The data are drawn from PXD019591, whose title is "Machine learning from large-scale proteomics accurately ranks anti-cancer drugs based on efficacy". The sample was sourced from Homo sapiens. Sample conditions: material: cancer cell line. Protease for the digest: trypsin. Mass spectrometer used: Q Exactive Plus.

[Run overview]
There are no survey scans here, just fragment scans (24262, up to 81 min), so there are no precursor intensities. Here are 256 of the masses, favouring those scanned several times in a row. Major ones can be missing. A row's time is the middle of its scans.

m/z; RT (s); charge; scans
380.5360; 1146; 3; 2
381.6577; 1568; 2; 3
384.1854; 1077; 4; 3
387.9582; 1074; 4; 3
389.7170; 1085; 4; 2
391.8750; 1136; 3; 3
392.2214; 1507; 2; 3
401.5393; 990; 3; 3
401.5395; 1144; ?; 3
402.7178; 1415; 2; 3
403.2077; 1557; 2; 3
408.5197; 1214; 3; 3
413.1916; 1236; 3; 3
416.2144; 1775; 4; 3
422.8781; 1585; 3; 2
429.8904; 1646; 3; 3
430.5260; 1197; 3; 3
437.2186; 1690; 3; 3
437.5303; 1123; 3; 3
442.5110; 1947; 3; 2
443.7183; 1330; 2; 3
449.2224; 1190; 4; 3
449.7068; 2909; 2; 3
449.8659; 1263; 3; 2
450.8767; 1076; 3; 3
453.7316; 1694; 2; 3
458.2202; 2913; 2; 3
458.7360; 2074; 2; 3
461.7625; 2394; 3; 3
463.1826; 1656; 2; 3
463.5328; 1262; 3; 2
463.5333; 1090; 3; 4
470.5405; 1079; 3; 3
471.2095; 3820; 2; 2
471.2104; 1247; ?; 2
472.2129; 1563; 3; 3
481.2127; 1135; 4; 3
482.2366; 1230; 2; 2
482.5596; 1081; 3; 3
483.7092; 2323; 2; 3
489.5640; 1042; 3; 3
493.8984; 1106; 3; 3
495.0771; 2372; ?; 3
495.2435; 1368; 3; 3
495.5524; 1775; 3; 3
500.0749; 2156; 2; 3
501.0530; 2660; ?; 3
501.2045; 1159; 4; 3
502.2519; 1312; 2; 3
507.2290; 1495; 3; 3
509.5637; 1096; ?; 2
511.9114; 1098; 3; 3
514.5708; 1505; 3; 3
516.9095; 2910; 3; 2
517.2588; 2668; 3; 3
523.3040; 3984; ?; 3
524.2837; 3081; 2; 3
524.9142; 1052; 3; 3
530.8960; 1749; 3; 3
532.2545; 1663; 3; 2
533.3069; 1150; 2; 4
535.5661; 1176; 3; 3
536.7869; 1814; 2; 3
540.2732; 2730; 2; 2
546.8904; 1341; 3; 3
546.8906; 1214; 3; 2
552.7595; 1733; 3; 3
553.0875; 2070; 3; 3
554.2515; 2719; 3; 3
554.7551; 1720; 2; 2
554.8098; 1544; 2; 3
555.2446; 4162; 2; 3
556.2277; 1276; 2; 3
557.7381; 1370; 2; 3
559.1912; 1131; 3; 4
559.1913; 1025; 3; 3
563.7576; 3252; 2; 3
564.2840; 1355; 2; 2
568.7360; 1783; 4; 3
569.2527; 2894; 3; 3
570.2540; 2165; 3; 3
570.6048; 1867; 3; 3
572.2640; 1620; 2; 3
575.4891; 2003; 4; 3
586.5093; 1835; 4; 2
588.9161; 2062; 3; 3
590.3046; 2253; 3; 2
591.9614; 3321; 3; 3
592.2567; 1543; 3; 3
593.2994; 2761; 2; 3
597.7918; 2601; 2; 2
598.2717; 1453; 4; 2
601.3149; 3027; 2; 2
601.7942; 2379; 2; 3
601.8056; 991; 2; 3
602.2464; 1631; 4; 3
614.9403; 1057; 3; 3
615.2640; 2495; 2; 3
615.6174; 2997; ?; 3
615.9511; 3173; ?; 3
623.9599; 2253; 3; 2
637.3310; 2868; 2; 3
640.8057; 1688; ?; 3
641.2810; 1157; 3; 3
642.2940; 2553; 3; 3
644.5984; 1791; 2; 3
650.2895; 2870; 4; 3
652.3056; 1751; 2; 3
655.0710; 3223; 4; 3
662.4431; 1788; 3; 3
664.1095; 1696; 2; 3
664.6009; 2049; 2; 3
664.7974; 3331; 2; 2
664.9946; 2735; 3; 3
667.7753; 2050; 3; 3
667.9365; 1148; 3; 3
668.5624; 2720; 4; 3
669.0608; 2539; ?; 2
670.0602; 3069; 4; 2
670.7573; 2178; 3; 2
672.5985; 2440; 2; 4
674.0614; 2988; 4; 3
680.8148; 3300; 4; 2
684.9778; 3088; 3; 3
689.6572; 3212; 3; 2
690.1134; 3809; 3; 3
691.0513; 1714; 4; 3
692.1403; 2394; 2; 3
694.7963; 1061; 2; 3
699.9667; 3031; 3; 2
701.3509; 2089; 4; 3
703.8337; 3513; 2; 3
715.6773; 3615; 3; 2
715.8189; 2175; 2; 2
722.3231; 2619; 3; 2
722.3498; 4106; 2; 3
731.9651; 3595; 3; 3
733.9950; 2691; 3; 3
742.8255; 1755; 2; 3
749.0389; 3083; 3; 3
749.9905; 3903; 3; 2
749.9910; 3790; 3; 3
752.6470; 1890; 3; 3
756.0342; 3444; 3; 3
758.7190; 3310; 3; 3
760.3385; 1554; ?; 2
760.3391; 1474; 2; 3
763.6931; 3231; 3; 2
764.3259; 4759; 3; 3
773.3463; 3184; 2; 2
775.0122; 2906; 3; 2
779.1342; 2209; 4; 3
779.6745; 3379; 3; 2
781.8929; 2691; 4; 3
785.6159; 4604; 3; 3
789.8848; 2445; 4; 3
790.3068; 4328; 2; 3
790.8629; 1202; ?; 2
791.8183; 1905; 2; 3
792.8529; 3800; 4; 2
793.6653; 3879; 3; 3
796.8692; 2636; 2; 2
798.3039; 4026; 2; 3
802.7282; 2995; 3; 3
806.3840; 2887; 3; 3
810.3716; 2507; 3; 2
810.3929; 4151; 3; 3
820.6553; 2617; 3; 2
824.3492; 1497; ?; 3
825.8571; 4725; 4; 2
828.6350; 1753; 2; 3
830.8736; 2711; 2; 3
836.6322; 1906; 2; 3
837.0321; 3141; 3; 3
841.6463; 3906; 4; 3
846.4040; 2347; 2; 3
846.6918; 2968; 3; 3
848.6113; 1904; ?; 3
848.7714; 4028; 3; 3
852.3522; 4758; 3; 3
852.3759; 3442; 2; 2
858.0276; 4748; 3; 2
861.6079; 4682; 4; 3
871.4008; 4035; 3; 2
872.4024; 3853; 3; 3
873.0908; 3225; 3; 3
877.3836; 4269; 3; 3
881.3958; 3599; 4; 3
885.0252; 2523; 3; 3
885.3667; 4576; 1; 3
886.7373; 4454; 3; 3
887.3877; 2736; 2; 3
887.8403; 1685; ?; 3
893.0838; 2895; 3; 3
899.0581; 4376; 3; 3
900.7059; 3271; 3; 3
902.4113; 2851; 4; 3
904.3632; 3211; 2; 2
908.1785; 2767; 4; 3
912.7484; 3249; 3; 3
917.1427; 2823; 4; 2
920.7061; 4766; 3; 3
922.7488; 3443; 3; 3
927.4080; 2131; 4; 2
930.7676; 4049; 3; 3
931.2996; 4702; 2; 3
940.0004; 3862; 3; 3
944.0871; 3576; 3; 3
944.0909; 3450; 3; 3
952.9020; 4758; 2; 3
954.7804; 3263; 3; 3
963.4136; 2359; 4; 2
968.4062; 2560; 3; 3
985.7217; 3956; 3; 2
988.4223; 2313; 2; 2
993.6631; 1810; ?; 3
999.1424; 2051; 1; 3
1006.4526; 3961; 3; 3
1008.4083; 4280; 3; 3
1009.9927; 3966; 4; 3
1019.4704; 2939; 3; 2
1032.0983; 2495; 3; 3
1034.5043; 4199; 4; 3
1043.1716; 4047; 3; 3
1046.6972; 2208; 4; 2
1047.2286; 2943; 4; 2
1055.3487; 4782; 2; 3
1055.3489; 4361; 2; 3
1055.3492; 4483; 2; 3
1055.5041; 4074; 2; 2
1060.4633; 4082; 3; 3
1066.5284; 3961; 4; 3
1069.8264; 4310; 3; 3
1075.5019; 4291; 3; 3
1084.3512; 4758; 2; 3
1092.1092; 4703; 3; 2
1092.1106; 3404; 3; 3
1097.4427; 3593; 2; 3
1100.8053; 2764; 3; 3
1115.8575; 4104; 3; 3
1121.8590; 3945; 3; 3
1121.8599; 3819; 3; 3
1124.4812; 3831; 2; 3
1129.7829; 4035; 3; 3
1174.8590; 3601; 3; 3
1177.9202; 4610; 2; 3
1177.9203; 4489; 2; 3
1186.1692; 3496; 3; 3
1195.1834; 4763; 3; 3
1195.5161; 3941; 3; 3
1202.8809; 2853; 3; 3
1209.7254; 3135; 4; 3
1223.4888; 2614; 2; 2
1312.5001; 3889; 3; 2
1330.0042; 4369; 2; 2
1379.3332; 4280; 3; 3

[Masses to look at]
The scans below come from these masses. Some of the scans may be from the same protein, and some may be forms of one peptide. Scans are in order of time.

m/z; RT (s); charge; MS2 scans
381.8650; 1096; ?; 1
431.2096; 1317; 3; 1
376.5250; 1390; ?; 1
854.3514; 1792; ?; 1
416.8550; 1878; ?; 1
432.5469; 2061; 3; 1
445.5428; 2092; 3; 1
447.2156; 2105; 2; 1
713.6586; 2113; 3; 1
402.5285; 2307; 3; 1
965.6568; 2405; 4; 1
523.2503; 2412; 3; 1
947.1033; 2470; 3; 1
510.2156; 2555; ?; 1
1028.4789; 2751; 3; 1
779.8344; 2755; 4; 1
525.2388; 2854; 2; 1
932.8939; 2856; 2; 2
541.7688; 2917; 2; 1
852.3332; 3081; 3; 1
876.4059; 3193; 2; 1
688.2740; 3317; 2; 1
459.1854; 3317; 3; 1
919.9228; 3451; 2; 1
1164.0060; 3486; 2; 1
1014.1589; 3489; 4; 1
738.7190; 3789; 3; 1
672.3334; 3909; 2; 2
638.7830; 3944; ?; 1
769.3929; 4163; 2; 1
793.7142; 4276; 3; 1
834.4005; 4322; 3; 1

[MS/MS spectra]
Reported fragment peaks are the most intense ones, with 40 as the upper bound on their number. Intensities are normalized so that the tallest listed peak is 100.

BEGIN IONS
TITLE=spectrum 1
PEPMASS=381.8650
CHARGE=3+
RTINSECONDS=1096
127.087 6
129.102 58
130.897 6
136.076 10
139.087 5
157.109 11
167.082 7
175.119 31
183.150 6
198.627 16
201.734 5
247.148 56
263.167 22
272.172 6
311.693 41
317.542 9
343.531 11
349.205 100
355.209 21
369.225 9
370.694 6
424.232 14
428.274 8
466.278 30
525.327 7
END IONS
Ions assigned:
175.119 y(1)
428.274 y(3)
525.327 y(4)
263.167 y(4)^2+
311.693 y(5)^2+
355.209 b(3)
157.109 y(1)-H2O
424.232 b(4)-H3PO4
349.205 parent-H3PO4^3+
Peptide: RTPS(ph)PPPRR
P(correct): 75%
Lower-ranked matches: RT(ph)PSPPPRR, probability 20%
These differ only in where the modification sits.
Protein: Serine/arginine repetitive matrix protein 1 (SRRM1, Q8IYB3)

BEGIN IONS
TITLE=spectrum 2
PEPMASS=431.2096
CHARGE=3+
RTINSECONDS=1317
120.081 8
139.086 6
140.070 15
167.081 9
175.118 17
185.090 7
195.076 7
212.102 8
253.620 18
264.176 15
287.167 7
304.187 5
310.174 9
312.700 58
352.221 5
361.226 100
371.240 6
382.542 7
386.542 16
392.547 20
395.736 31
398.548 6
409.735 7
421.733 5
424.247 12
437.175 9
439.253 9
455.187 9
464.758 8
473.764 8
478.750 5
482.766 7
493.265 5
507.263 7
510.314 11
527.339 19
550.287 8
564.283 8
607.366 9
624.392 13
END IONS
Ions assigned:
175.118 y(1)
527.339 y(4)
264.176 y(4)^2+
624.392 y(5)
312.700 y(5)^2+
361.226 y(6)^2+
510.314 y(4)-NH3
607.366 y(5)-NH3
304.187 y(5)-NH3^2+
395.736 y(7)-H3PO4^2+
439.253 y(8)-H3PO4^2+
482.766 y(9)-H3PO4^2+
212.102 b(2)-H2O
398.548 parent-H3PO4^3+
Peptide: QTSSS(ph)PPPVRR
P(correct): 95%
Protein: Serine/arginine repetitive matrix protein 1 (SRRM1, Q8IYB3)

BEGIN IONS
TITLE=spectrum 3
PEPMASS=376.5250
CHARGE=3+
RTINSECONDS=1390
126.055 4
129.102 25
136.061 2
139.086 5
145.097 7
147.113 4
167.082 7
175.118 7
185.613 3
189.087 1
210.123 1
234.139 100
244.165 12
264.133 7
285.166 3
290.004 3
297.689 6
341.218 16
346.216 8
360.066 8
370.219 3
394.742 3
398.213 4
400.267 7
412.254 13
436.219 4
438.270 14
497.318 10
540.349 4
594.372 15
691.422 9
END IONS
Ions assigned:
175.118 y(1)
400.267 y(3)
497.318 y(4)
594.372 y(5)
297.689 y(5)^2+
691.422 y(6)
346.216 y(6)^2+
394.742 y(7)^2+
436.219 b(5)-H3PO4
145.097 a(2)
Peptide: TAS(ph)PPPPPKR
P(correct): 85%
Lower-ranked matches: T(ph)ASPPPPPKR, probability 15%
These differ only in where the modification sits.
Protein: Serine/arginine repetitive matrix protein 1 (SRRM1, Q8IYB3)

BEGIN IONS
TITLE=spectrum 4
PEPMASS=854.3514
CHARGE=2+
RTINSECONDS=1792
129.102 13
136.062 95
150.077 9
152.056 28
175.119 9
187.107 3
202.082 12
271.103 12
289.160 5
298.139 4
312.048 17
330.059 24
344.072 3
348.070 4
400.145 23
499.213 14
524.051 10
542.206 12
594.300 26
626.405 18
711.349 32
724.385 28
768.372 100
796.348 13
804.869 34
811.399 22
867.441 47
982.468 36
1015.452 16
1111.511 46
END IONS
Ions assigned:
175.119 y(1)
289.160 y(2)
711.349 y(6)
768.372 y(7)
867.441 y(8)
982.468 y(9)
1111.511 y(10)
202.082 b(2)
271.103 b(3)-H3PO4
400.145 b(4)-H3PO4
499.213 b(5)-H3PO4
Peptide: SNS(ph)EVEDVGPTSHNR
P(correct): 95%
Protein: Probable ATP-dependent RNA helicase DDX10 (DDX10, Q13206)

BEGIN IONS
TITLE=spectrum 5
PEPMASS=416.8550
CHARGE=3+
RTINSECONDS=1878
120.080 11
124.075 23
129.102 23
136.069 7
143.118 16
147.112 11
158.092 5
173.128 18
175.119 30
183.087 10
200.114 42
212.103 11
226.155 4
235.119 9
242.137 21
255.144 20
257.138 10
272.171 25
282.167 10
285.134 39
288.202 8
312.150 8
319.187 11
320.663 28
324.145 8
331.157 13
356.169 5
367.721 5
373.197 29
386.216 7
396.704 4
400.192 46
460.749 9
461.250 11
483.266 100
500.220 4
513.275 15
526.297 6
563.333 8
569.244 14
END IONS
Ions assigned:
175.119 y(1)
272.171 y(2)
386.216 y(3)
483.266 y(4)
242.137 y(4)^2+
285.134 b(2)
500.220 b(4)
158.092 y(1)-NH3
255.144 y(2)-NH3
569.244 b(5)-H3PO4
257.138 a(2)
212.103 int(PN)
120.080 imm F
Peptide: HFTNS(ph)VPNPR
P(correct): 90%
Lower-ranked matches: HFT(ph)NSVPNPR, probability 10%
These differ only in where the modification sits.
Protein: Charged multivesicular body protein 7 (CHMP7, Q8WUX9)

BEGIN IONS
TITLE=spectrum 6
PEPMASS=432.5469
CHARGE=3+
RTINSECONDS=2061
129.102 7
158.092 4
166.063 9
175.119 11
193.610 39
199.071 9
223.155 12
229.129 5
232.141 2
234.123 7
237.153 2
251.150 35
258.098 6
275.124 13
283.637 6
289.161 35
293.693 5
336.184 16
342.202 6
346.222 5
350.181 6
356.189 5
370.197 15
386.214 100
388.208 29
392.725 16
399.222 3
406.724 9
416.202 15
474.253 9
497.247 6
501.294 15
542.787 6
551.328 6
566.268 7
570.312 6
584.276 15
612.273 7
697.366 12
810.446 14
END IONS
Ions assigned:
175.119 y(1)
232.141 y(2)
289.161 y(3)
386.214 y(4)
193.610 y(4)^2+
251.150 b(2)
388.208 b(3)
501.294 b(4)
158.092 y(1)-NH3
497.247 y(5)-H2O
584.276 y(6)-H3PO4
697.366 y(7)-H3PO4
810.446 y(8)-H3PO4
474.253 y(9)-H3PO4^2+
542.787 y(10)-H3PO4^2+
370.197 b(3)-H2O
342.202 b(6)-H3PO4^2+
406.724 b(7)-H3PO4^2+
223.155 a(2)
275.124 int(HH)
Peptide: IHHLLS(ph)EPGGR
P(correct): 99%
Protein: Golgin subfamily A member 8N (GOLGA8N, F8WBI6) (or a close relative)

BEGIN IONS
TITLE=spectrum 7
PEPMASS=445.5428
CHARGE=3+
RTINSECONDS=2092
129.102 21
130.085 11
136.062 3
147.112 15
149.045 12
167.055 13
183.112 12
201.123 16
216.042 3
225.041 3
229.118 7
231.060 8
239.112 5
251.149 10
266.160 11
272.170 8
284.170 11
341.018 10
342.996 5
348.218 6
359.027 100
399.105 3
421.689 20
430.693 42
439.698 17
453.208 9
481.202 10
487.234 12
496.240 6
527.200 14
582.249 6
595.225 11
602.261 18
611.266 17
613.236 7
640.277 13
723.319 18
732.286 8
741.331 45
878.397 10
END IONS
Ions assigned:
147.112 y(1)
284.170 y(2)
527.200 y(3)
640.277 y(4)
741.331 y(5)
878.397 y(6)
439.698 y(6)^2+
496.240 y(7)^2+
611.266 y(9)^2+
229.118 b(2)
129.102 y(1)-H2O
130.085 y(1)-NH3
266.160 y(2)-H2O
723.319 y(5)-H2O
430.693 y(6)-H2O^2+
487.234 y(7)-H2O^2+
602.261 y(9)-H2O^2+
201.123 a(2)
231.060 int(DD)
239.112 int(HT)
251.149 int(LH)
481.202 int(DDLH)
595.225 int(HTLY(ph))
216.042 imm Y(ph)
Peptide: LDDLHTLY(ph)HK
P(correct): 99%
Protein: Golgi-associated PDZ and coiled-coil motif-containing protein (GOPC, Q9HD26)

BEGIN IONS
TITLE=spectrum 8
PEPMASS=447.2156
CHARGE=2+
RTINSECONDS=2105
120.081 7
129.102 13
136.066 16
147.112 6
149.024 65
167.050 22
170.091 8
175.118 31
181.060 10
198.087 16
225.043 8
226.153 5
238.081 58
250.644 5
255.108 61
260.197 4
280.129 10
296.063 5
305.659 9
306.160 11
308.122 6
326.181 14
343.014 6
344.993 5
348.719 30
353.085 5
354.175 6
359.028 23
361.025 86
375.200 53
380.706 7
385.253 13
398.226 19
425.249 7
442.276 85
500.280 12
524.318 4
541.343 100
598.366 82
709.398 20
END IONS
Ions assigned:
175.118 y(1)
385.253 y(3)
442.276 y(4)
541.343 y(5)
598.366 y(6)
296.063 b(2)
353.085 b(3)
425.249 y(4)-NH3
524.318 y(5)-NH3
709.398 y(7)-NH3
198.087 b(2)-H3PO4
255.108 b(3)-H3PO4
354.175 b(4)-H3PO4
398.226 parent-H3PO4^2+
Peptide: S(ph)QGVGPIR
P(correct): 99%
Protein: Golgi-associated PDZ and coiled-coil motif-containing protein (GOPC, Q9HD26)

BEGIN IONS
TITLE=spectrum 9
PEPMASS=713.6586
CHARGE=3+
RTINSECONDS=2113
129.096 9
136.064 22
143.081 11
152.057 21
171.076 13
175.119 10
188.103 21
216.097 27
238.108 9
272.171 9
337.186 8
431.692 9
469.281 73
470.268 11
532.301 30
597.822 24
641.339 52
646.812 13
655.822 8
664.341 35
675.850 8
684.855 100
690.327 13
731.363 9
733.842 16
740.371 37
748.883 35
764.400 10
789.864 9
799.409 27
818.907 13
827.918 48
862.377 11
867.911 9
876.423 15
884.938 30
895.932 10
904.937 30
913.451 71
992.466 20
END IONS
Ions assigned:
175.119 y(1)
272.171 y(2)
470.268 y(4)
469.281 y(8)^2+
646.812 y(11)^2+
690.327 y(12)^2+
733.842 y(13)^2+
216.097 b(2)
532.301 y(10)-H3PO4^2+
597.822 y(11)-H3PO4^2+
641.339 y(12)-H3PO4^2+
684.855 y(13)-H3PO4^2+
748.883 y(14)-H3PO4^2+
799.409 y(15)-H3PO4^2+
827.918 y(16)-H3PO4^2+
884.938 y(17)-H3PO4^2+
913.451 y(18)-H3PO4^2+
188.103 a(2)
Peptide: NTGNGTQSSMGS(ph)PLTRPTPR
P(correct): 98%
Protein: CLIP-associating protein 2 (CLASP2, O75122)

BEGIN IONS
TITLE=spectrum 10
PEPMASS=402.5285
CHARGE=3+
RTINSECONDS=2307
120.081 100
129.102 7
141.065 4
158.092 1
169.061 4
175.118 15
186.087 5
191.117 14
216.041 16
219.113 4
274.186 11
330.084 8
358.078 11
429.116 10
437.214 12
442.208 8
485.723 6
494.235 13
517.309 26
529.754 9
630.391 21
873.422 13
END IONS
Ions assigned:
175.118 y(1)
274.186 y(2)
517.309 y(4)
630.391 y(5)
873.422 y(6)
437.214 y(6)^2+
494.235 y(7)^2+
529.754 y(8)^2+
219.113 b(2)
158.092 y(1)-NH3
485.723 y(7)-NH3^2+
191.117 a(2)
186.087 int(AN)
330.084 int(NY(ph)-CO)
358.078 int(NY(ph))
429.116 int(ANY(ph))
120.081 imm F
216.041 imm Y(ph)
Peptide: FANY(ph)IDKVR
P(correct): 99%
Protein: Vimentin (VIM, P08670)

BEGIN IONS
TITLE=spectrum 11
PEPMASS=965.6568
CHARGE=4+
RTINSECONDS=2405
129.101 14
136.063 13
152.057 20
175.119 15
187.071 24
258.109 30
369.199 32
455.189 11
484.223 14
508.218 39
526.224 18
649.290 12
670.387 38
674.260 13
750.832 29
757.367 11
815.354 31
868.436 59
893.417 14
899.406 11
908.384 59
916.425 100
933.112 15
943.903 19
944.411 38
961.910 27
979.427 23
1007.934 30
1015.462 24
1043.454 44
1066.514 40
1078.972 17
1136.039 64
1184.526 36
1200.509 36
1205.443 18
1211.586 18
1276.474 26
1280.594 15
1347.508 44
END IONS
Ions assigned:
175.119 y(1)
369.199 y(3)
484.223 y(4)
1205.443 y(9)
1276.474 y(10)
1347.508 y(11)
674.260 y(11)^2+
187.071 b(2)
258.109 b(3)
1015.462 b(11)
750.832 b(17)^2+
815.354 b(18)^2+
908.384 b(20)^2+
943.903 b(21)^2+
979.427 b(22)^2+
1007.934 b(23)^2+
1043.454 b(24)^2+
1078.972 b(25)^2+
1200.509 b(28)^2+
944.411 b(21)^2+ isotope
Peptide: DAALGGGHHQAGAQGGDEGEAAGAAADGIAAY(ph)SNYNN(deam)GHR
P(correct): 85%
Protein: Golgin subfamily A member 8N (GOLGA8N, F8WBI6) (or a close relative)

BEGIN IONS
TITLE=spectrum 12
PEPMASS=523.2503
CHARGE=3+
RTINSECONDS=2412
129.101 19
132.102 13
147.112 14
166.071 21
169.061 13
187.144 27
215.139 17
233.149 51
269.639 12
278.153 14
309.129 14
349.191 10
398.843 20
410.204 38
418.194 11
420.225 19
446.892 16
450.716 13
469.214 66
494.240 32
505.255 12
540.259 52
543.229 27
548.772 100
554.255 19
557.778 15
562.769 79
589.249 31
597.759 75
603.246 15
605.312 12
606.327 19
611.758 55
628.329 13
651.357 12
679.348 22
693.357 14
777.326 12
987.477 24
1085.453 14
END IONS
Ions assigned:
132.102 y(1)
233.149 y(2)
777.326 b(6)
1085.453 b(9)
543.229 b(9)^2+
611.758 b(10)^2+
215.139 y(2)-H2O
469.214 b(4)-H3PO4
679.348 b(6)-H3PO4
987.477 b(9)-H3PO4
494.240 b(9)-H3PO4^2+
562.769 b(10)-H3PO4^2+
603.246 b(10)-NH3^2+
309.129 int(HGN)
Peptide: DRQS(ph)PLHGNHITI
P(correct): 99%
Protein: Glucocorticoid-induced transcript 1 protein (GLCCI1, Q86VQ1)

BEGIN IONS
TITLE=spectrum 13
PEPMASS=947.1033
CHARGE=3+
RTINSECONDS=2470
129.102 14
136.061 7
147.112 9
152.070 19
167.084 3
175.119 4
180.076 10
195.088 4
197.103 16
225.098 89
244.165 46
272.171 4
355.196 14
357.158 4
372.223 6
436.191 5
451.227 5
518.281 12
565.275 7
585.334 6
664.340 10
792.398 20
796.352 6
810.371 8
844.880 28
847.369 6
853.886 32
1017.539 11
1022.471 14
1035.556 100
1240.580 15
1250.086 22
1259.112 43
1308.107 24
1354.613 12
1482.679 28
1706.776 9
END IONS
Ions assigned:
147.112 y(1)
244.165 y(2)
372.223 y(3)
585.334 y(5)
1035.556 y(9)
518.281 y(9)^2+
1308.107 y(22)^2+
225.098 b(2)
129.102 y(1)-H2O
355.196 y(3)-NH3
1259.112 y(22)-H3PO4^2+
1354.613 b(12)-H3PO4
810.371 b(14)-H3PO4^2+
1706.776 b(15)-H3PO4
853.886 b(15)-H3PO4^2+
197.103 a(2)
357.158 int(PQM)
451.227 int(PPQQ)
565.275 int(PPQQN)
664.340 int(PPQQNV)
Peptide: HSPQMSQFQS(ph)LTHQSPPQQNVQPK
P(correct): 40%
Lower-ranked matches: HSPQMSQFQSLTHQS(ph)PPQQNVQPK, probability 20%; HSPQMSQFQSLT(ph)HQSPPQQNVQPK, probability 15%; HSPQMS(ph)QFQSLTHQSPPQQNVQPK, probability 15%
These differ only in where the modification sits.
Protein: Bromodomain-containing protein 4 (BRD4, O60885)

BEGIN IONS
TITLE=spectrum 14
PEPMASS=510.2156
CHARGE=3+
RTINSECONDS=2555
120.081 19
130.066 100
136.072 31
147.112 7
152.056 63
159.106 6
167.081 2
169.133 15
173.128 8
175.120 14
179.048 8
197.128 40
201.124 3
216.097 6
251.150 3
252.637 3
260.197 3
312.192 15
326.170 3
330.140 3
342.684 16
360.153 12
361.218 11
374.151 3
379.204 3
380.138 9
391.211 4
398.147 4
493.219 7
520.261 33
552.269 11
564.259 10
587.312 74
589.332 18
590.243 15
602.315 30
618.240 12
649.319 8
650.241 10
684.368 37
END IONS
Ions assigned:
175.120 y(1)
361.218 y(3)
587.312 y(5)
684.368 y(6)
342.684 y(6)^2+
391.211 y(7)^2+
650.241 b(5)-H3PO4
374.151 b(6)-H3PO4^2+
326.170 int(PEV)
Peptide: ARS(ph)WS(ph)PPPEVSR
P(correct): 90%
Protein: Acetyl-coenzyme A synthetase, cytoplasmic (ACSS2, Q9NR19)

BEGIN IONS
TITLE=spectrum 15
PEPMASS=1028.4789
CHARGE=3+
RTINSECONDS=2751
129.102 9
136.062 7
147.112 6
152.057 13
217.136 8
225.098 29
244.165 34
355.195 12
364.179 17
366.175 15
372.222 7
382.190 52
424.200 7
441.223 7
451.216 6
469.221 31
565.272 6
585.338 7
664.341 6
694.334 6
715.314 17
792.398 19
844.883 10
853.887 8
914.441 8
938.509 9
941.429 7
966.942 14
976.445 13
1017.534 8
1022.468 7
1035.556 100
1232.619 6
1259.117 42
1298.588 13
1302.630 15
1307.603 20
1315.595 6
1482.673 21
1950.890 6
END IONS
Ions assigned:
147.112 y(1)
244.165 y(2)
372.222 y(3)
585.338 y(5)
938.509 y(8)
1035.556 y(9)
1022.468 y(17)^2+
382.190 b(3)
469.221 b(4)
694.334 b(6)
1315.595 b(11)
941.429 b(16)^2+
129.102 y(1)-H2O
355.195 y(3)-NH3
1232.619 y(11)-H3PO4
1259.117 y(22)-H3PO4^2+
1302.630 y(23)-H3PO4^2+
364.179 b(3)-H2O
451.216 b(4)-H2O
1950.890 b(17)-H3PO4
1307.603 b(23)-H3PO4^2+
217.136 a(2)
441.223 a(4)
225.098 int(HS)
565.272 int(PPQQN)
664.341 int(PPQQNV)
Peptide: MIHSPQMSQFQSLTHQS(ph)PPQQNVQPK
P(correct): 95%
Protein: Bromodomain-containing protein 4 (BRD4, O60885)

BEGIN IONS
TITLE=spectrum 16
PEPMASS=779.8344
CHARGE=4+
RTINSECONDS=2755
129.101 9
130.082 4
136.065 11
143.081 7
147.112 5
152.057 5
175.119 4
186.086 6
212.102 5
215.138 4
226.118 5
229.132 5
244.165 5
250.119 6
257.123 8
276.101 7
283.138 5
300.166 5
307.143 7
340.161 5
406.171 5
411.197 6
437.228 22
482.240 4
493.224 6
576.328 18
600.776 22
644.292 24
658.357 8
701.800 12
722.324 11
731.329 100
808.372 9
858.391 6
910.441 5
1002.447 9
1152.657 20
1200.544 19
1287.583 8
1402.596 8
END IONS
Ions assigned:
147.112 y(1)
307.143 y(2)
493.224 y(3)
858.391 y(6)
1002.447 y(8)
1200.544 y(10)
600.776 y(10)^2+
1287.583 y(11)
644.292 y(11)^2+
1402.596 y(12)
701.800 y(12)^2+
143.081 b(2)
257.123 b(4)
129.101 y(1)-H2O
411.197 b(6)-H2O
482.240 b(7)-H2O
910.441 b(11)-H3PO4
186.086 int(AGG)
Peptide: AAGGATAGS(ph)RQPS(ph)VETLDSPTGSHVEWC(cam)K
P(correct): 40%
Lower-ranked matches: AAGGAT(ph)AGSRQPS(ph)VETLDSPTGSHVEWC(cam)K, probability 25%; AAGGATAGS(ph)RQPSVET(ph)LDSPTGSHVEWC(cam)K, probability 10%; AAGGAT(ph)AGS(ph)RQPSVETLDSPTGSHVEWC(cam)K, probability 10%
These differ only in where the modification sits.
Protein: Phosphatidylinositol-3-phosphate phosphatase MTMR1 (MTMR1, Q13613), if the peptide is right

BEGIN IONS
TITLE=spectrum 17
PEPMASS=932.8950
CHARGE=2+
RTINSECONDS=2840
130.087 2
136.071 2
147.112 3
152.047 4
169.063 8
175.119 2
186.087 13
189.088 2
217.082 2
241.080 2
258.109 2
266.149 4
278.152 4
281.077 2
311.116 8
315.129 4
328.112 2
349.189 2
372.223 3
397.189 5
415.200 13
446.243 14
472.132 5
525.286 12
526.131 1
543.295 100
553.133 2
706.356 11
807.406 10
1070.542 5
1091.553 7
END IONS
Ions assigned:
147.112 y(1)
278.152 y(2)
349.189 y(3)
446.243 y(4)
543.295 y(5)
706.356 y(6)
807.406 y(7)
1091.553 y(10)
186.087 b(2)
315.129 b(3)
130.087 y(1)-NH3
169.063 b(2)-NH3
258.109 int(QE)
266.149 int(PPA)
397.189 int(PPAM)
Peptide: GQES(ph)EYGNITYPPAMK
P(correct): 75%
Lower-ranked matches: GQESEY(ph)GNITYPPAMK, probability 25%
These differ only in where the modification sits.
Protein: Tyrosine-protein phosphatase non-receptor type 6 (PTPN6, P29350)

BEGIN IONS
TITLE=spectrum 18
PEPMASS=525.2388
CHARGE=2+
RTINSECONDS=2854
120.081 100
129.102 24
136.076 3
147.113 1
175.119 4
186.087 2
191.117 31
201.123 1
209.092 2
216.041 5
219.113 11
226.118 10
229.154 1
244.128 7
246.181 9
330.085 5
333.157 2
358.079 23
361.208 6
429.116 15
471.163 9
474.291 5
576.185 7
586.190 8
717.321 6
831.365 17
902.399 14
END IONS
Relative to scan 10, the neutral mass is about 156.10 Da lighter. The peaks in common include scan 10's b(2). Moved by the same mass: scan 10's y(4) to 361.208 (y(3) here), y(5) to 474.291 (y(4) here), y(6) to 717.321 (y(5) here).
Ions assigned:
246.181 y(2)
361.208 y(3)
474.291 y(4)
717.321 y(5)
831.365 y(6)
902.399 y(7)
219.113 b(2)
333.157 b(3)
576.185 b(4)
229.154 y(2)-NH3
191.117 a(2)
186.087 int(AN)
244.128 int(DK)
330.085 int(NY(ph)-CO)
358.079 int(NY(ph))
429.116 int(ANY(ph))
471.163 int(NY(ph)I)
586.190 int(NY(ph)ID)
120.081 imm F
136.076 imm Y
216.041 imm Y(ph)
Peptide: FANY(ph)IDKV
P(correct): 99%
Protein: Vimentin (VIM, P08670)

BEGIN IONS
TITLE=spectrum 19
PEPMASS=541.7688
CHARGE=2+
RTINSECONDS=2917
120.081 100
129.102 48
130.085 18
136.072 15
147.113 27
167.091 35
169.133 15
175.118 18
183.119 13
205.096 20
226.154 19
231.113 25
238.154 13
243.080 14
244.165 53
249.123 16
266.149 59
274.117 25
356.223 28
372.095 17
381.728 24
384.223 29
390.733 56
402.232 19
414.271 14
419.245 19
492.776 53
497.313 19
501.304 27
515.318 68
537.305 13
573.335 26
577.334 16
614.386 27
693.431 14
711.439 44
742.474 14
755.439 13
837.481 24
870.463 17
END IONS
Ions assigned:
147.113 y(1)
244.165 y(2)
402.232 y(4)
515.318 y(5)
614.386 y(6)
711.439 y(7)
356.223 y(7)^2+
205.096 b(2)
372.095 b(3)
129.102 y(1)-H2O
130.085 y(1)-NH3
226.154 y(2)-H2O
384.223 y(4)-H2O
693.431 y(7)-H2O
390.733 y(8)-H3PO4^2+
837.481 y(9)-H3PO4
419.245 y(9)-H3PO4^2+
274.117 b(3)-H3PO4
492.776 parent-H3PO4^2+
120.081 imm F
Peptide: FGS(ph)PVLGTPK
P(correct): 99%
Protein: Zinc finger protein 521 (ZNF521, Q96K83)

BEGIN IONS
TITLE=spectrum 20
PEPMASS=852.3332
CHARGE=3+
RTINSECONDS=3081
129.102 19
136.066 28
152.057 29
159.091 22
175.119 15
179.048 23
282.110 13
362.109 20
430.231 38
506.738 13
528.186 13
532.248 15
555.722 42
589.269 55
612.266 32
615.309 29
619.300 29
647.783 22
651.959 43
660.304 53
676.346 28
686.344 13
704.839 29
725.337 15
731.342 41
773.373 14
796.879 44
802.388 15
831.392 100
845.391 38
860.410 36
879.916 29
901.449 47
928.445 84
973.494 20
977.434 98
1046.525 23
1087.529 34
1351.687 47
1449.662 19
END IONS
Ions assigned:
430.231 y(4)
615.309 y(7)
686.344 y(8)
773.373 y(9)
860.410 y(10)
973.494 y(11)
129.102 y(1)-H2O
Peptide: TGS(ph)PSSSASAC(cam)S(ph)PGGMLSSAGGAPEGK
P(correct): 10%
Lower-ranked matches: TGSPS(ph)SSASAC(cam)S(ph)PGGMLSSAGGAPEGK, probability 5%; TGSPSSSAS(ph)AC(cam)S(ph)PGGMLSSAGGAPEGK, probability 5%; TGSPSSS(ph)ASAC(cam)S(ph)PGGMLSSAGGAPEGK, probability 5%
These differ only in where the modification sits.
Protein: Zinc finger protein 503 (ZNF503, Q96F45), if the peptide is right

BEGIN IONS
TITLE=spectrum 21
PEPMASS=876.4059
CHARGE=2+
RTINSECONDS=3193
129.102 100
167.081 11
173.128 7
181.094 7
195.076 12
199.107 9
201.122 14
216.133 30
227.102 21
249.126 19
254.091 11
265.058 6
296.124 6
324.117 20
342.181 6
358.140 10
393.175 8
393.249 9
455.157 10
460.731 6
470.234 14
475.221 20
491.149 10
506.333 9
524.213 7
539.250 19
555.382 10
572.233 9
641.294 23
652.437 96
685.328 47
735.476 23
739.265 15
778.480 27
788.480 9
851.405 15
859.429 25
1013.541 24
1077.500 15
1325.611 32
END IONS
Ions assigned:
249.126 y(2)
475.221 y(4)
739.265 y(6)
201.122 b(2)
1013.541 b(9)
641.294 y(6)-H3PO4
1325.611 y(12)-H3PO4
173.128 a(2)
Peptide: LSKPPFQTNPS(ph)PEMV
P(correct): 85%
Protein: AT-rich interactive domain-containing protein 4B (ARID4B, Q4LE39)

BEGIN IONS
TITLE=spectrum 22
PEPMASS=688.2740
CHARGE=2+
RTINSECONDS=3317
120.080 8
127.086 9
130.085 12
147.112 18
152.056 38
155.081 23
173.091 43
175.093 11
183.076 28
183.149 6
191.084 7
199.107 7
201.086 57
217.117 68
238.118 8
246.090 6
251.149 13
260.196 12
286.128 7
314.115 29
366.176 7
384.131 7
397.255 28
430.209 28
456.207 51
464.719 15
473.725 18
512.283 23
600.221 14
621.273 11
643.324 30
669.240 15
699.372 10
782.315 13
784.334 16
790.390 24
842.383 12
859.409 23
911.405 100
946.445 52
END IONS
Ions assigned:
147.112 y(1)
260.196 y(2)
397.255 y(3)
512.283 y(4)
643.324 y(5)
790.390 y(6)
201.086 b(2)
130.085 y(1)-NH3
859.409 y(7)-H3PO4
430.209 y(7)-H3PO4^2+
946.445 y(8)-H3PO4
473.725 y(8)-H3PO4^2+
183.076 b(2)-H2O
314.115 b(3)-H2O
173.091 a(2)
251.149 int(HL)
366.176 int(DHL)
384.131 int(MDH)
120.080 imm F
Peptide: EAMSS(ph)FMDHLK
P(correct): 98%
Protein: Golgin subfamily A member 8N (GOLGA8N, F8WBI6) (or a close relative)

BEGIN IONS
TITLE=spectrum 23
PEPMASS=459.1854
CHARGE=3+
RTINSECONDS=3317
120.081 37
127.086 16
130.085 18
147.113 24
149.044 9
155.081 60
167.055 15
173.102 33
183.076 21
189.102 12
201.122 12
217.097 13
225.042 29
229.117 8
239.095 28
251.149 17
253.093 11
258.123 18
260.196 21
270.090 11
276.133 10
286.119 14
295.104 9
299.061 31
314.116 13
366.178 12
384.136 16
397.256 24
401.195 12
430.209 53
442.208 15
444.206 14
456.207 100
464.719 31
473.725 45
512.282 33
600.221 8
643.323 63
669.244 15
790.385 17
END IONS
The same neutral mass as scan 22, in a different charge state and at about the same time. Recurring here: scan 22's y(1), y(2), y(3), y(4), y(5) and y(6).
Ions assigned:
147.113 y(1)
260.196 y(2)
397.256 y(3)
512.282 y(4)
643.323 y(5)
790.385 y(6)
130.085 y(1)-NH3
430.209 y(7)-H3PO4^2+
473.725 y(8)-H3PO4^2+
183.076 b(2)-H2O
314.116 b(3)-H2O
366.178 int(DHL)
384.136 int(MDH)
120.081 imm F
Peptide: EAMSS(ph)FMDHLK
P(correct): 85%
Lower-ranked matches: EAMS(ph)SFMDHLK, probability 15%
These differ only in where the modification sits.
Protein: Golgin subfamily A member 8N (GOLGA8N, F8WBI6) (or a close relative)

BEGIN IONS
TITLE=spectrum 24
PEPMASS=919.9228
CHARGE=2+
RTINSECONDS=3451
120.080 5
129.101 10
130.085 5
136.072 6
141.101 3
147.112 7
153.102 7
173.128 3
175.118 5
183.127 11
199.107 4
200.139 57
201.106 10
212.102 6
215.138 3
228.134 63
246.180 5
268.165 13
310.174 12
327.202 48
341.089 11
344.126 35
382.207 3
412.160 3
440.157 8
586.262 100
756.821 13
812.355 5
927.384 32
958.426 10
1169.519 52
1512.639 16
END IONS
Ions assigned:
147.112 y(1)
246.180 y(2)
586.262 y(4)
958.426 y(8)
1169.519 y(10)
1512.639 y(13)
756.821 y(13)^2+
228.134 b(2)
327.202 b(3)
129.101 y(1)-H2O
130.085 y(1)-NH3
310.174 b(3)-NH3
200.139 a(2)
212.102 int(PN)
341.089 int(PY(ph))
344.126 int(PMD)
382.207 int(PNGL)
440.157 int(PY(ph)V)
Peptide: NLVPMDPNGLSDPY(ph)VK
P(correct): 90%
Protein: Isoform Beta-II of Protein kinase C beta type (PRKCB, P05771-2) (or a close relative)

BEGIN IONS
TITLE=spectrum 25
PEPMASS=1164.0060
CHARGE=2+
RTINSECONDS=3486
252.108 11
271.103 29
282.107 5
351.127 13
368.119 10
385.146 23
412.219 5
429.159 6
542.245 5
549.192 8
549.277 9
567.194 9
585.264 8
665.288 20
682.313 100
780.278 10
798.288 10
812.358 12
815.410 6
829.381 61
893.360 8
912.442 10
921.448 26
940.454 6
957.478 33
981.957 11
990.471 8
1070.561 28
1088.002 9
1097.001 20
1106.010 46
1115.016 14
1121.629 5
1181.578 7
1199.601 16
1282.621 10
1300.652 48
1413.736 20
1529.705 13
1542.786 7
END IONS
Ions assigned:
271.103 y(2)
385.146 y(3)
585.264 y(5)
682.313 y(6)
829.381 y(7)
957.478 y(8)
1070.561 y(9)
1199.601 y(10)
1300.652 y(11)
1413.736 y(12)
1542.786 y(13)
815.410 y(14)^2+
921.448 y(16)^2+
368.119 y(3)-NH3
665.288 y(6)-NH3
812.358 y(7)-NH3
940.454 y(8)-NH3
912.442 y(16)-H2O^2+
1115.016 parent-H3PO4^2+
252.108 int(NH)
412.219 int(PSIN)
429.159 int(PDSE)
542.245 int(PDSEI)
549.277 int(PSINH)
Peptide: SGSSS(ph)PDSEITELKFPSINHD
P(correct): 55%
Lower-ranked matches: SGSS(ph)SPDSEITELKFPSINHD, probability 20%; SGS(ph)SSPDSEITELKFPSINHD, probability 15%; S(ph)GSSSPDSEITELKFPSINHD, probability 5%
These differ only in where the modification sits.
Protein: CTP synthase 1 (CTPS1, P17812)

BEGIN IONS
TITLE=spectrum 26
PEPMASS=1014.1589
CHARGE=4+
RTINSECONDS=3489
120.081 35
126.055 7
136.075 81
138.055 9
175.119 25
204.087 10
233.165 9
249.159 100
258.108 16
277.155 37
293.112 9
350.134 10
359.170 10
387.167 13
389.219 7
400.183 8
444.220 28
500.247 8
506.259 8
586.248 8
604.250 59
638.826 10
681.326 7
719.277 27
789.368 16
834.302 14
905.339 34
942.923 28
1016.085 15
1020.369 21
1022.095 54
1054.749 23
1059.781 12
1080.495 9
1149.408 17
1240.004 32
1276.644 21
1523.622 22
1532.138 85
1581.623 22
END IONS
Ions assigned:
175.119 y(1)
444.220 y(4)
604.250 y(5)
719.277 y(6)
834.302 y(7)
905.339 y(8)
1020.369 y(9)
1149.408 y(10)
277.155 b(2)
681.326 b(6)
1581.623 y(28)-H3PO4^2+
249.159 a(2)
258.108 int(EGA)
293.112 int(YE)
350.134 int(YEG)
389.219 int(GAFL)
120.081 imm F
136.075 imm Y
Peptide: LYEGAFLPS(ph)SQWPRPKPDGEDTS(ph)GEEDADDC(cam)PGDR
P(correct): 20%
Lower-ranked matches: LYEGAFLPS(ph)S(ph)QWPRPKPDGEDTSGEEDADDC(cam)PGDR, probability 20%; LYEGAFLPSS(ph)QWPRPKPDGEDTS(ph)GEEDADDC(cam)PGDR, probability 15%; LYEGAFLPS(ph)SQWPRPKPDGEDT(ph)SGEEDADDC(cam)PGDR, probability 10%
These differ only in where the modification sits.
Protein: E1A-binding protein p400 (EP400, Q96L91), if the peptide is right

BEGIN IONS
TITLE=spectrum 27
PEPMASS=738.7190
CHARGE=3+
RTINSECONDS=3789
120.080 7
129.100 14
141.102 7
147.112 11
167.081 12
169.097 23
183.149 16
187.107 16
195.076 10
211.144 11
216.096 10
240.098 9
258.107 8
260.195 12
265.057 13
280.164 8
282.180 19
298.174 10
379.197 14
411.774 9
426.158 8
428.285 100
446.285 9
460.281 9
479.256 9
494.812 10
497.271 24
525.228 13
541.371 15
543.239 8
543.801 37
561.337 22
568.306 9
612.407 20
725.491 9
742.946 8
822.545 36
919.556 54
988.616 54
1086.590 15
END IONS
Ions assigned:
147.112 y(1)
260.195 y(2)
428.285 y(4)
541.371 y(5)
612.407 y(6)
725.491 y(7)
822.545 y(8)
411.774 y(8)^2+
1086.590 y(10)
543.801 y(10)^2+
129.100 y(1)-H2O
446.285 y(9)-H3PO4^2+
988.616 y(10)-H3PO4
494.812 y(10)-H3PO4^2+
742.946 y(15)-H3PO4^2+
258.107 b(3)-H2O
543.239 b(6)-H2O
141.102 int(AP-CO)
169.097 int(AP)
183.149 int(PL-CO)
211.144 int(PL)
216.096 int(SQ)
265.057 int(PS(ph))
280.164 int(PLS-H2O)
282.180 int(APL)
298.174 int(PLS)
497.271 int(PLSQA)
Peptide: SSTEGVAPLSQAPS(ph)PLAIPAIK
P(correct): 90%
Protein: Nuclear factor related to kappa-B-binding protein (NFRKB, Q6P4R8)

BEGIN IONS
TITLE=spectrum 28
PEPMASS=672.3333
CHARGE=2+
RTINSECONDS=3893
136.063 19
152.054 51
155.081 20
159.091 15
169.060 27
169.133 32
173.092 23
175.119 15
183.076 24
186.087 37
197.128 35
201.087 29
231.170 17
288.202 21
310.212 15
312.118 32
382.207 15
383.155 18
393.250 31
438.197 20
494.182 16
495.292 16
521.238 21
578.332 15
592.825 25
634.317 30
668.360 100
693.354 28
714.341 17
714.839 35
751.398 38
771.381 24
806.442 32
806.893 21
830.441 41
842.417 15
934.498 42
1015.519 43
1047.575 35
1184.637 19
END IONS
Ions assigned:
231.170 y(2)
668.360 y(6)
186.087 b(2)
382.207 b(4)
495.292 b(5)
751.398 y(7)-H3PO4
169.060 b(2)-NH3
578.332 b(6)-H3PO4
1015.519 b(10)-H3PO4
310.212 int(PVL)
438.197 int(PPDQ)
Peptide: GQPVLT(ph)PPDQLV
P(correct): 90%
Protein: Protein kinase C alpha type (PRKCA, P17252)

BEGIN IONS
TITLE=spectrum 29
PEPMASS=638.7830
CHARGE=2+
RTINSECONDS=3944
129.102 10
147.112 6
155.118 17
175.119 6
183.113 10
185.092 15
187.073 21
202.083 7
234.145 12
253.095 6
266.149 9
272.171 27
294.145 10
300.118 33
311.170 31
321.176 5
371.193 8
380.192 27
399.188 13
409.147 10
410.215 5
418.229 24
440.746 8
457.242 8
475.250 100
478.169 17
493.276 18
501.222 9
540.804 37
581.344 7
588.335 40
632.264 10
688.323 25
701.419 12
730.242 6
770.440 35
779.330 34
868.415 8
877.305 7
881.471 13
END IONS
Ions assigned:
147.112 y(1)
234.145 y(2)
321.176 y(3)
418.229 y(4)
475.250 y(5)
588.335 y(6)
701.419 y(7)
868.415 y(8)
409.147 b(3)
129.102 y(1)-H2O
457.242 y(5)-H2O
770.440 y(8)-H3PO4
183.113 b(2)-H3PO4
311.170 b(3)-H3PO4
478.169 b(4)-H3PO4
253.095 a(2)
185.092 int(PS)
Peptide: S(ph)LQS(ph)LLGPSSK
P(correct): 99%
Protein: Coronin-7 (CORO7, P57737)

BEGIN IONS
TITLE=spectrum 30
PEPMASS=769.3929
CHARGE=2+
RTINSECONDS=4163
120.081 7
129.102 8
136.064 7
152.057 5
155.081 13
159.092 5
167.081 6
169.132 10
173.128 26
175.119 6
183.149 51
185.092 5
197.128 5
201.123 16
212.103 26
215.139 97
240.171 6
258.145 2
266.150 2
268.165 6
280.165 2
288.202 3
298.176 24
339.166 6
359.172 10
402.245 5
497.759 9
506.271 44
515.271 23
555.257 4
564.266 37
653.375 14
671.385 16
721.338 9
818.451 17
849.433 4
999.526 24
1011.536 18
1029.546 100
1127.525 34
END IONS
Ions assigned:
175.119 y(1)
288.202 y(2)
402.245 y(3)
1127.525 y(9)
564.266 y(9)^2+
201.123 b(2)
298.176 b(3)
671.385 y(6)-H3PO4
818.451 y(7)-H3PO4
1029.546 y(9)-H3PO4
515.271 y(9)-H3PO4^2+
555.257 y(9)-H2O^2+
280.165 b(3)-H2O
173.128 a(2)
212.103 int(PN)
359.172 int(PNF)
120.081 imm F
Peptide: SLPLPNFS(ph)SLNLR
P(correct): 50%
Lower-ranked matches: SLPLPNFSS(ph)LNLR, probability 45%
These differ only in where the modification sits.
Protein: Vimentin (VIM, P08670)

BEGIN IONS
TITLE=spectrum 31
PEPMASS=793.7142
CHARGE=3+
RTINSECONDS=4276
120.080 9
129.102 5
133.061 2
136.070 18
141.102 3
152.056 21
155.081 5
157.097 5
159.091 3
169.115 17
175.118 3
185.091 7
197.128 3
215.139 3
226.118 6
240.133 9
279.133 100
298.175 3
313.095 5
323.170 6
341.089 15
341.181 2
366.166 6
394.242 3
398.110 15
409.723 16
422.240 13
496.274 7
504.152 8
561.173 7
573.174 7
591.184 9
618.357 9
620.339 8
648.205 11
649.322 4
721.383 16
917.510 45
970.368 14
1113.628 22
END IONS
Ions assigned:
279.133 y(2)
366.166 y(3)
185.091 b(2)
298.175 b(3)
496.274 b(5)
721.383 b(8)
917.510 b(10)
1113.628 b(12)
591.184 y(4)-H2O
157.097 a(2)
155.081 int(PG)
197.128 int(PV)
226.118 int(PGA)
240.133 int(PAA)
323.170 int(PGAP)
341.181 int(PAAT)
422.240 int(PGAPV)
504.152 int(PYY(ph))
561.173 int(GPYY(ph))
Peptide: SPLPTPGAPVPVPAATGPYY(ph)SPY
P(correct): 45%
Lower-ranked matches: SPLPTPGAPVPVPAAT(ph)GPYYSPY, probability 20%; SPLPTPGAPVPVPAATGPY(ph)YSPY, probability 15%; SPLPTPGAPVPVPAATGPYYS(ph)PY, probability 10%
These differ only in where the modification sits.
Protein: Zinc finger protein 503 (ZNF503, Q96F45)

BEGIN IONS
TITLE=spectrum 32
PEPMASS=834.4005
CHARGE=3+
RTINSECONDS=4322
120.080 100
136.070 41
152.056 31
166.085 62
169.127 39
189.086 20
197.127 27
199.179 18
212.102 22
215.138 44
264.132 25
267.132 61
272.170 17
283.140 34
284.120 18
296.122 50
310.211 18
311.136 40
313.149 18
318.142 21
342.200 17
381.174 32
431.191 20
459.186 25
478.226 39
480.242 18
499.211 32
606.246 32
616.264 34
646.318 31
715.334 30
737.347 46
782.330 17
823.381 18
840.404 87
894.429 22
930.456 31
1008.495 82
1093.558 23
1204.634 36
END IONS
Ions assigned:
166.085 y(1)
267.132 y(2)
930.456 y(9)
342.200 b(3)
840.404 b(8)
1008.495 b(10)
823.381 b(8)-NH3
199.179 a(2)
284.120 int(GEP)
310.211 int(PVL)
313.149 int(PNT)
381.174 int(PPAD)
478.226 int(PPPAD)
480.242 int(PPADV)
499.211 int(PNTGE)
120.080 imm F
Peptide: ILDPNTGEPAPVLSS(ph)PPPADVSTF
P(correct): 70%
Lower-ranked matches: ILDPNTGEPAPVLS(ph)SPPPADVSTF, probability 20%
These differ only in where the modification sits.
Protein: Ran GTPase-activating protein 1 (RANGAP1, P46060)

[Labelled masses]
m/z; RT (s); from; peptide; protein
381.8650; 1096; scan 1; RTPS(ph)PPPRR (site uncertain); SRRM1
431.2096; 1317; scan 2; QTSSS(ph)PPPVRR; SRRM1
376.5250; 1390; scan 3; TAS(ph)PPPPPKR (site uncertain); SRRM1
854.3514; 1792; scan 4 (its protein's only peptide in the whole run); SNS(ph)EVEDVGPTSHNR; DDX10 (rests on one peptide)
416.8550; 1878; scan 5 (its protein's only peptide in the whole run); HFTNS(ph)VPNPR (site uncertain); CHMP7 (rests on one peptide)
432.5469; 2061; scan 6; IHHLLS(ph)EPGGR; GOLGA8N (or a close relative)
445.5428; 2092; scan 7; LDDLHTLY(ph)HK; GOPC
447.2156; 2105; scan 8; S(ph)QGVGPIR; GOPC
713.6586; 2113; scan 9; NTGNGTQSSMGS(ph)PLTRPTPR; CLASP2
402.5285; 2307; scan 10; FANY(ph)IDKVR; VIM
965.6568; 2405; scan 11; DAALGGGHHQAGAQGGDEGEAAGAAADGIAAY(ph)SNYNN(deam)GHR; GOLGA8N (or a close relative)
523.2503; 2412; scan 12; DRQS(ph)PLHGNHITI; GLCCI1
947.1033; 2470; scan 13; HSPQMSQFQS(ph)LTHQSPPQQNVQPK (site uncertain); BRD4
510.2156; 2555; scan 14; ARS(ph)WS(ph)PPPEVSR; ACSS2
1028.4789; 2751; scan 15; MIHSPQMSQFQSLTHQS(ph)PPQQNVQPK; BRD4
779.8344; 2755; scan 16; AAGGATAGS(ph)RQPS(ph)VETLDSPTGSHVEWC(cam)K (only a guess); MTMR1, if the peptide is right
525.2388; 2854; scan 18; FANY(ph)IDKV; VIM
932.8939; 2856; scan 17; GQES(ph)EYGNITYPPAMK (site uncertain); PTPN6
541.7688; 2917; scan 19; FGS(ph)PVLGTPK; ZNF521
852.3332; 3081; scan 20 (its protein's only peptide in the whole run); TGS(ph)PSSSASAC(cam)S(ph)PGGMLSSAGGAPEGK (only a guess); ZNF503, if the peptide is right (rests on one peptide)
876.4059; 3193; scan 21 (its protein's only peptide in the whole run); LSKPPFQTNPS(ph)PEMV; ARID4B (rests on one peptide)
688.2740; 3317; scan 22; EAMSS(ph)FMDHLK; GOLGA8N (or a close relative)
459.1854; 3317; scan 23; EAMSS(ph)FMDHLK (site uncertain); GOLGA8N (or a close relative)
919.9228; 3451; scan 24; NLVPMDPNGLSDPY(ph)VK; PRKCB (or a close relative)
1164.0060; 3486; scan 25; SGSSS(ph)PDSEITELKFPSINHD (site uncertain); CTPS1
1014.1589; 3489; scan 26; LYEGAFLPS(ph)SQWPRPKPDGEDTS(ph)GEEDADDC(cam)PGDR (only a guess); EP400, if the peptide is right
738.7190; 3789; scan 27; SSTEGVAPLSQAPS(ph)PLAIPAIK; NFRKB
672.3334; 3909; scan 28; GQPVLT(ph)PPDQLV; PRKCA
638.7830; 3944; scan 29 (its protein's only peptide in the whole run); S(ph)LQS(ph)LLGPSSK; CORO7 (rests on one peptide)
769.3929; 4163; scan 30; SLPLPNFS(ph)SLNLR (site uncertain); VIM
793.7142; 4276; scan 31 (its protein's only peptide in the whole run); SPLPTPGAPVPVPAATGPYY(ph)SPY (site uncertain); ZNF503 (rests on one peptide)
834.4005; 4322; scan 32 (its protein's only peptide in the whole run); ILDPNTGEPAPVLSS(ph)PPPADVSTF (site uncertain); RANGAP1 (rests on one peptide)

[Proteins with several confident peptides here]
- Scans 1, 2 and 3: 3 peptides of Serine/arginine repetitive matrix protein 1 (SRRM1, Q8IYB3). These scans cover residues 580-588, 614-623 and 692-702 of its 904 residues.
- Scans 6, 11, 22 and 23: 3 peptides of Golgin subfamily A member 8N (GOLGA8N, F8WBI6). These scans cover residues 454-464, 492-502 and 505-544 of its 632 residues. Each could also come from a close relative.
- Scans 7 and 8: 2 peptides of Golgi-associated PDZ and coiled-coil motif-containing protein (GOPC, Q9HD26). These scans cover residues 280-287 and 450-459 of its 462 residues.
- Scans 10, 18 and 30: 3 peptides of Vimentin (VIM, P08670). These scans cover residues 114-122 and 412-424 of its 466 residues.
- Scans 13 and 15: 2 peptides of Bromodomain-containing protein 4 (BRD4, O60885). These scans cover residues 1067-1092 of its 1362 residues.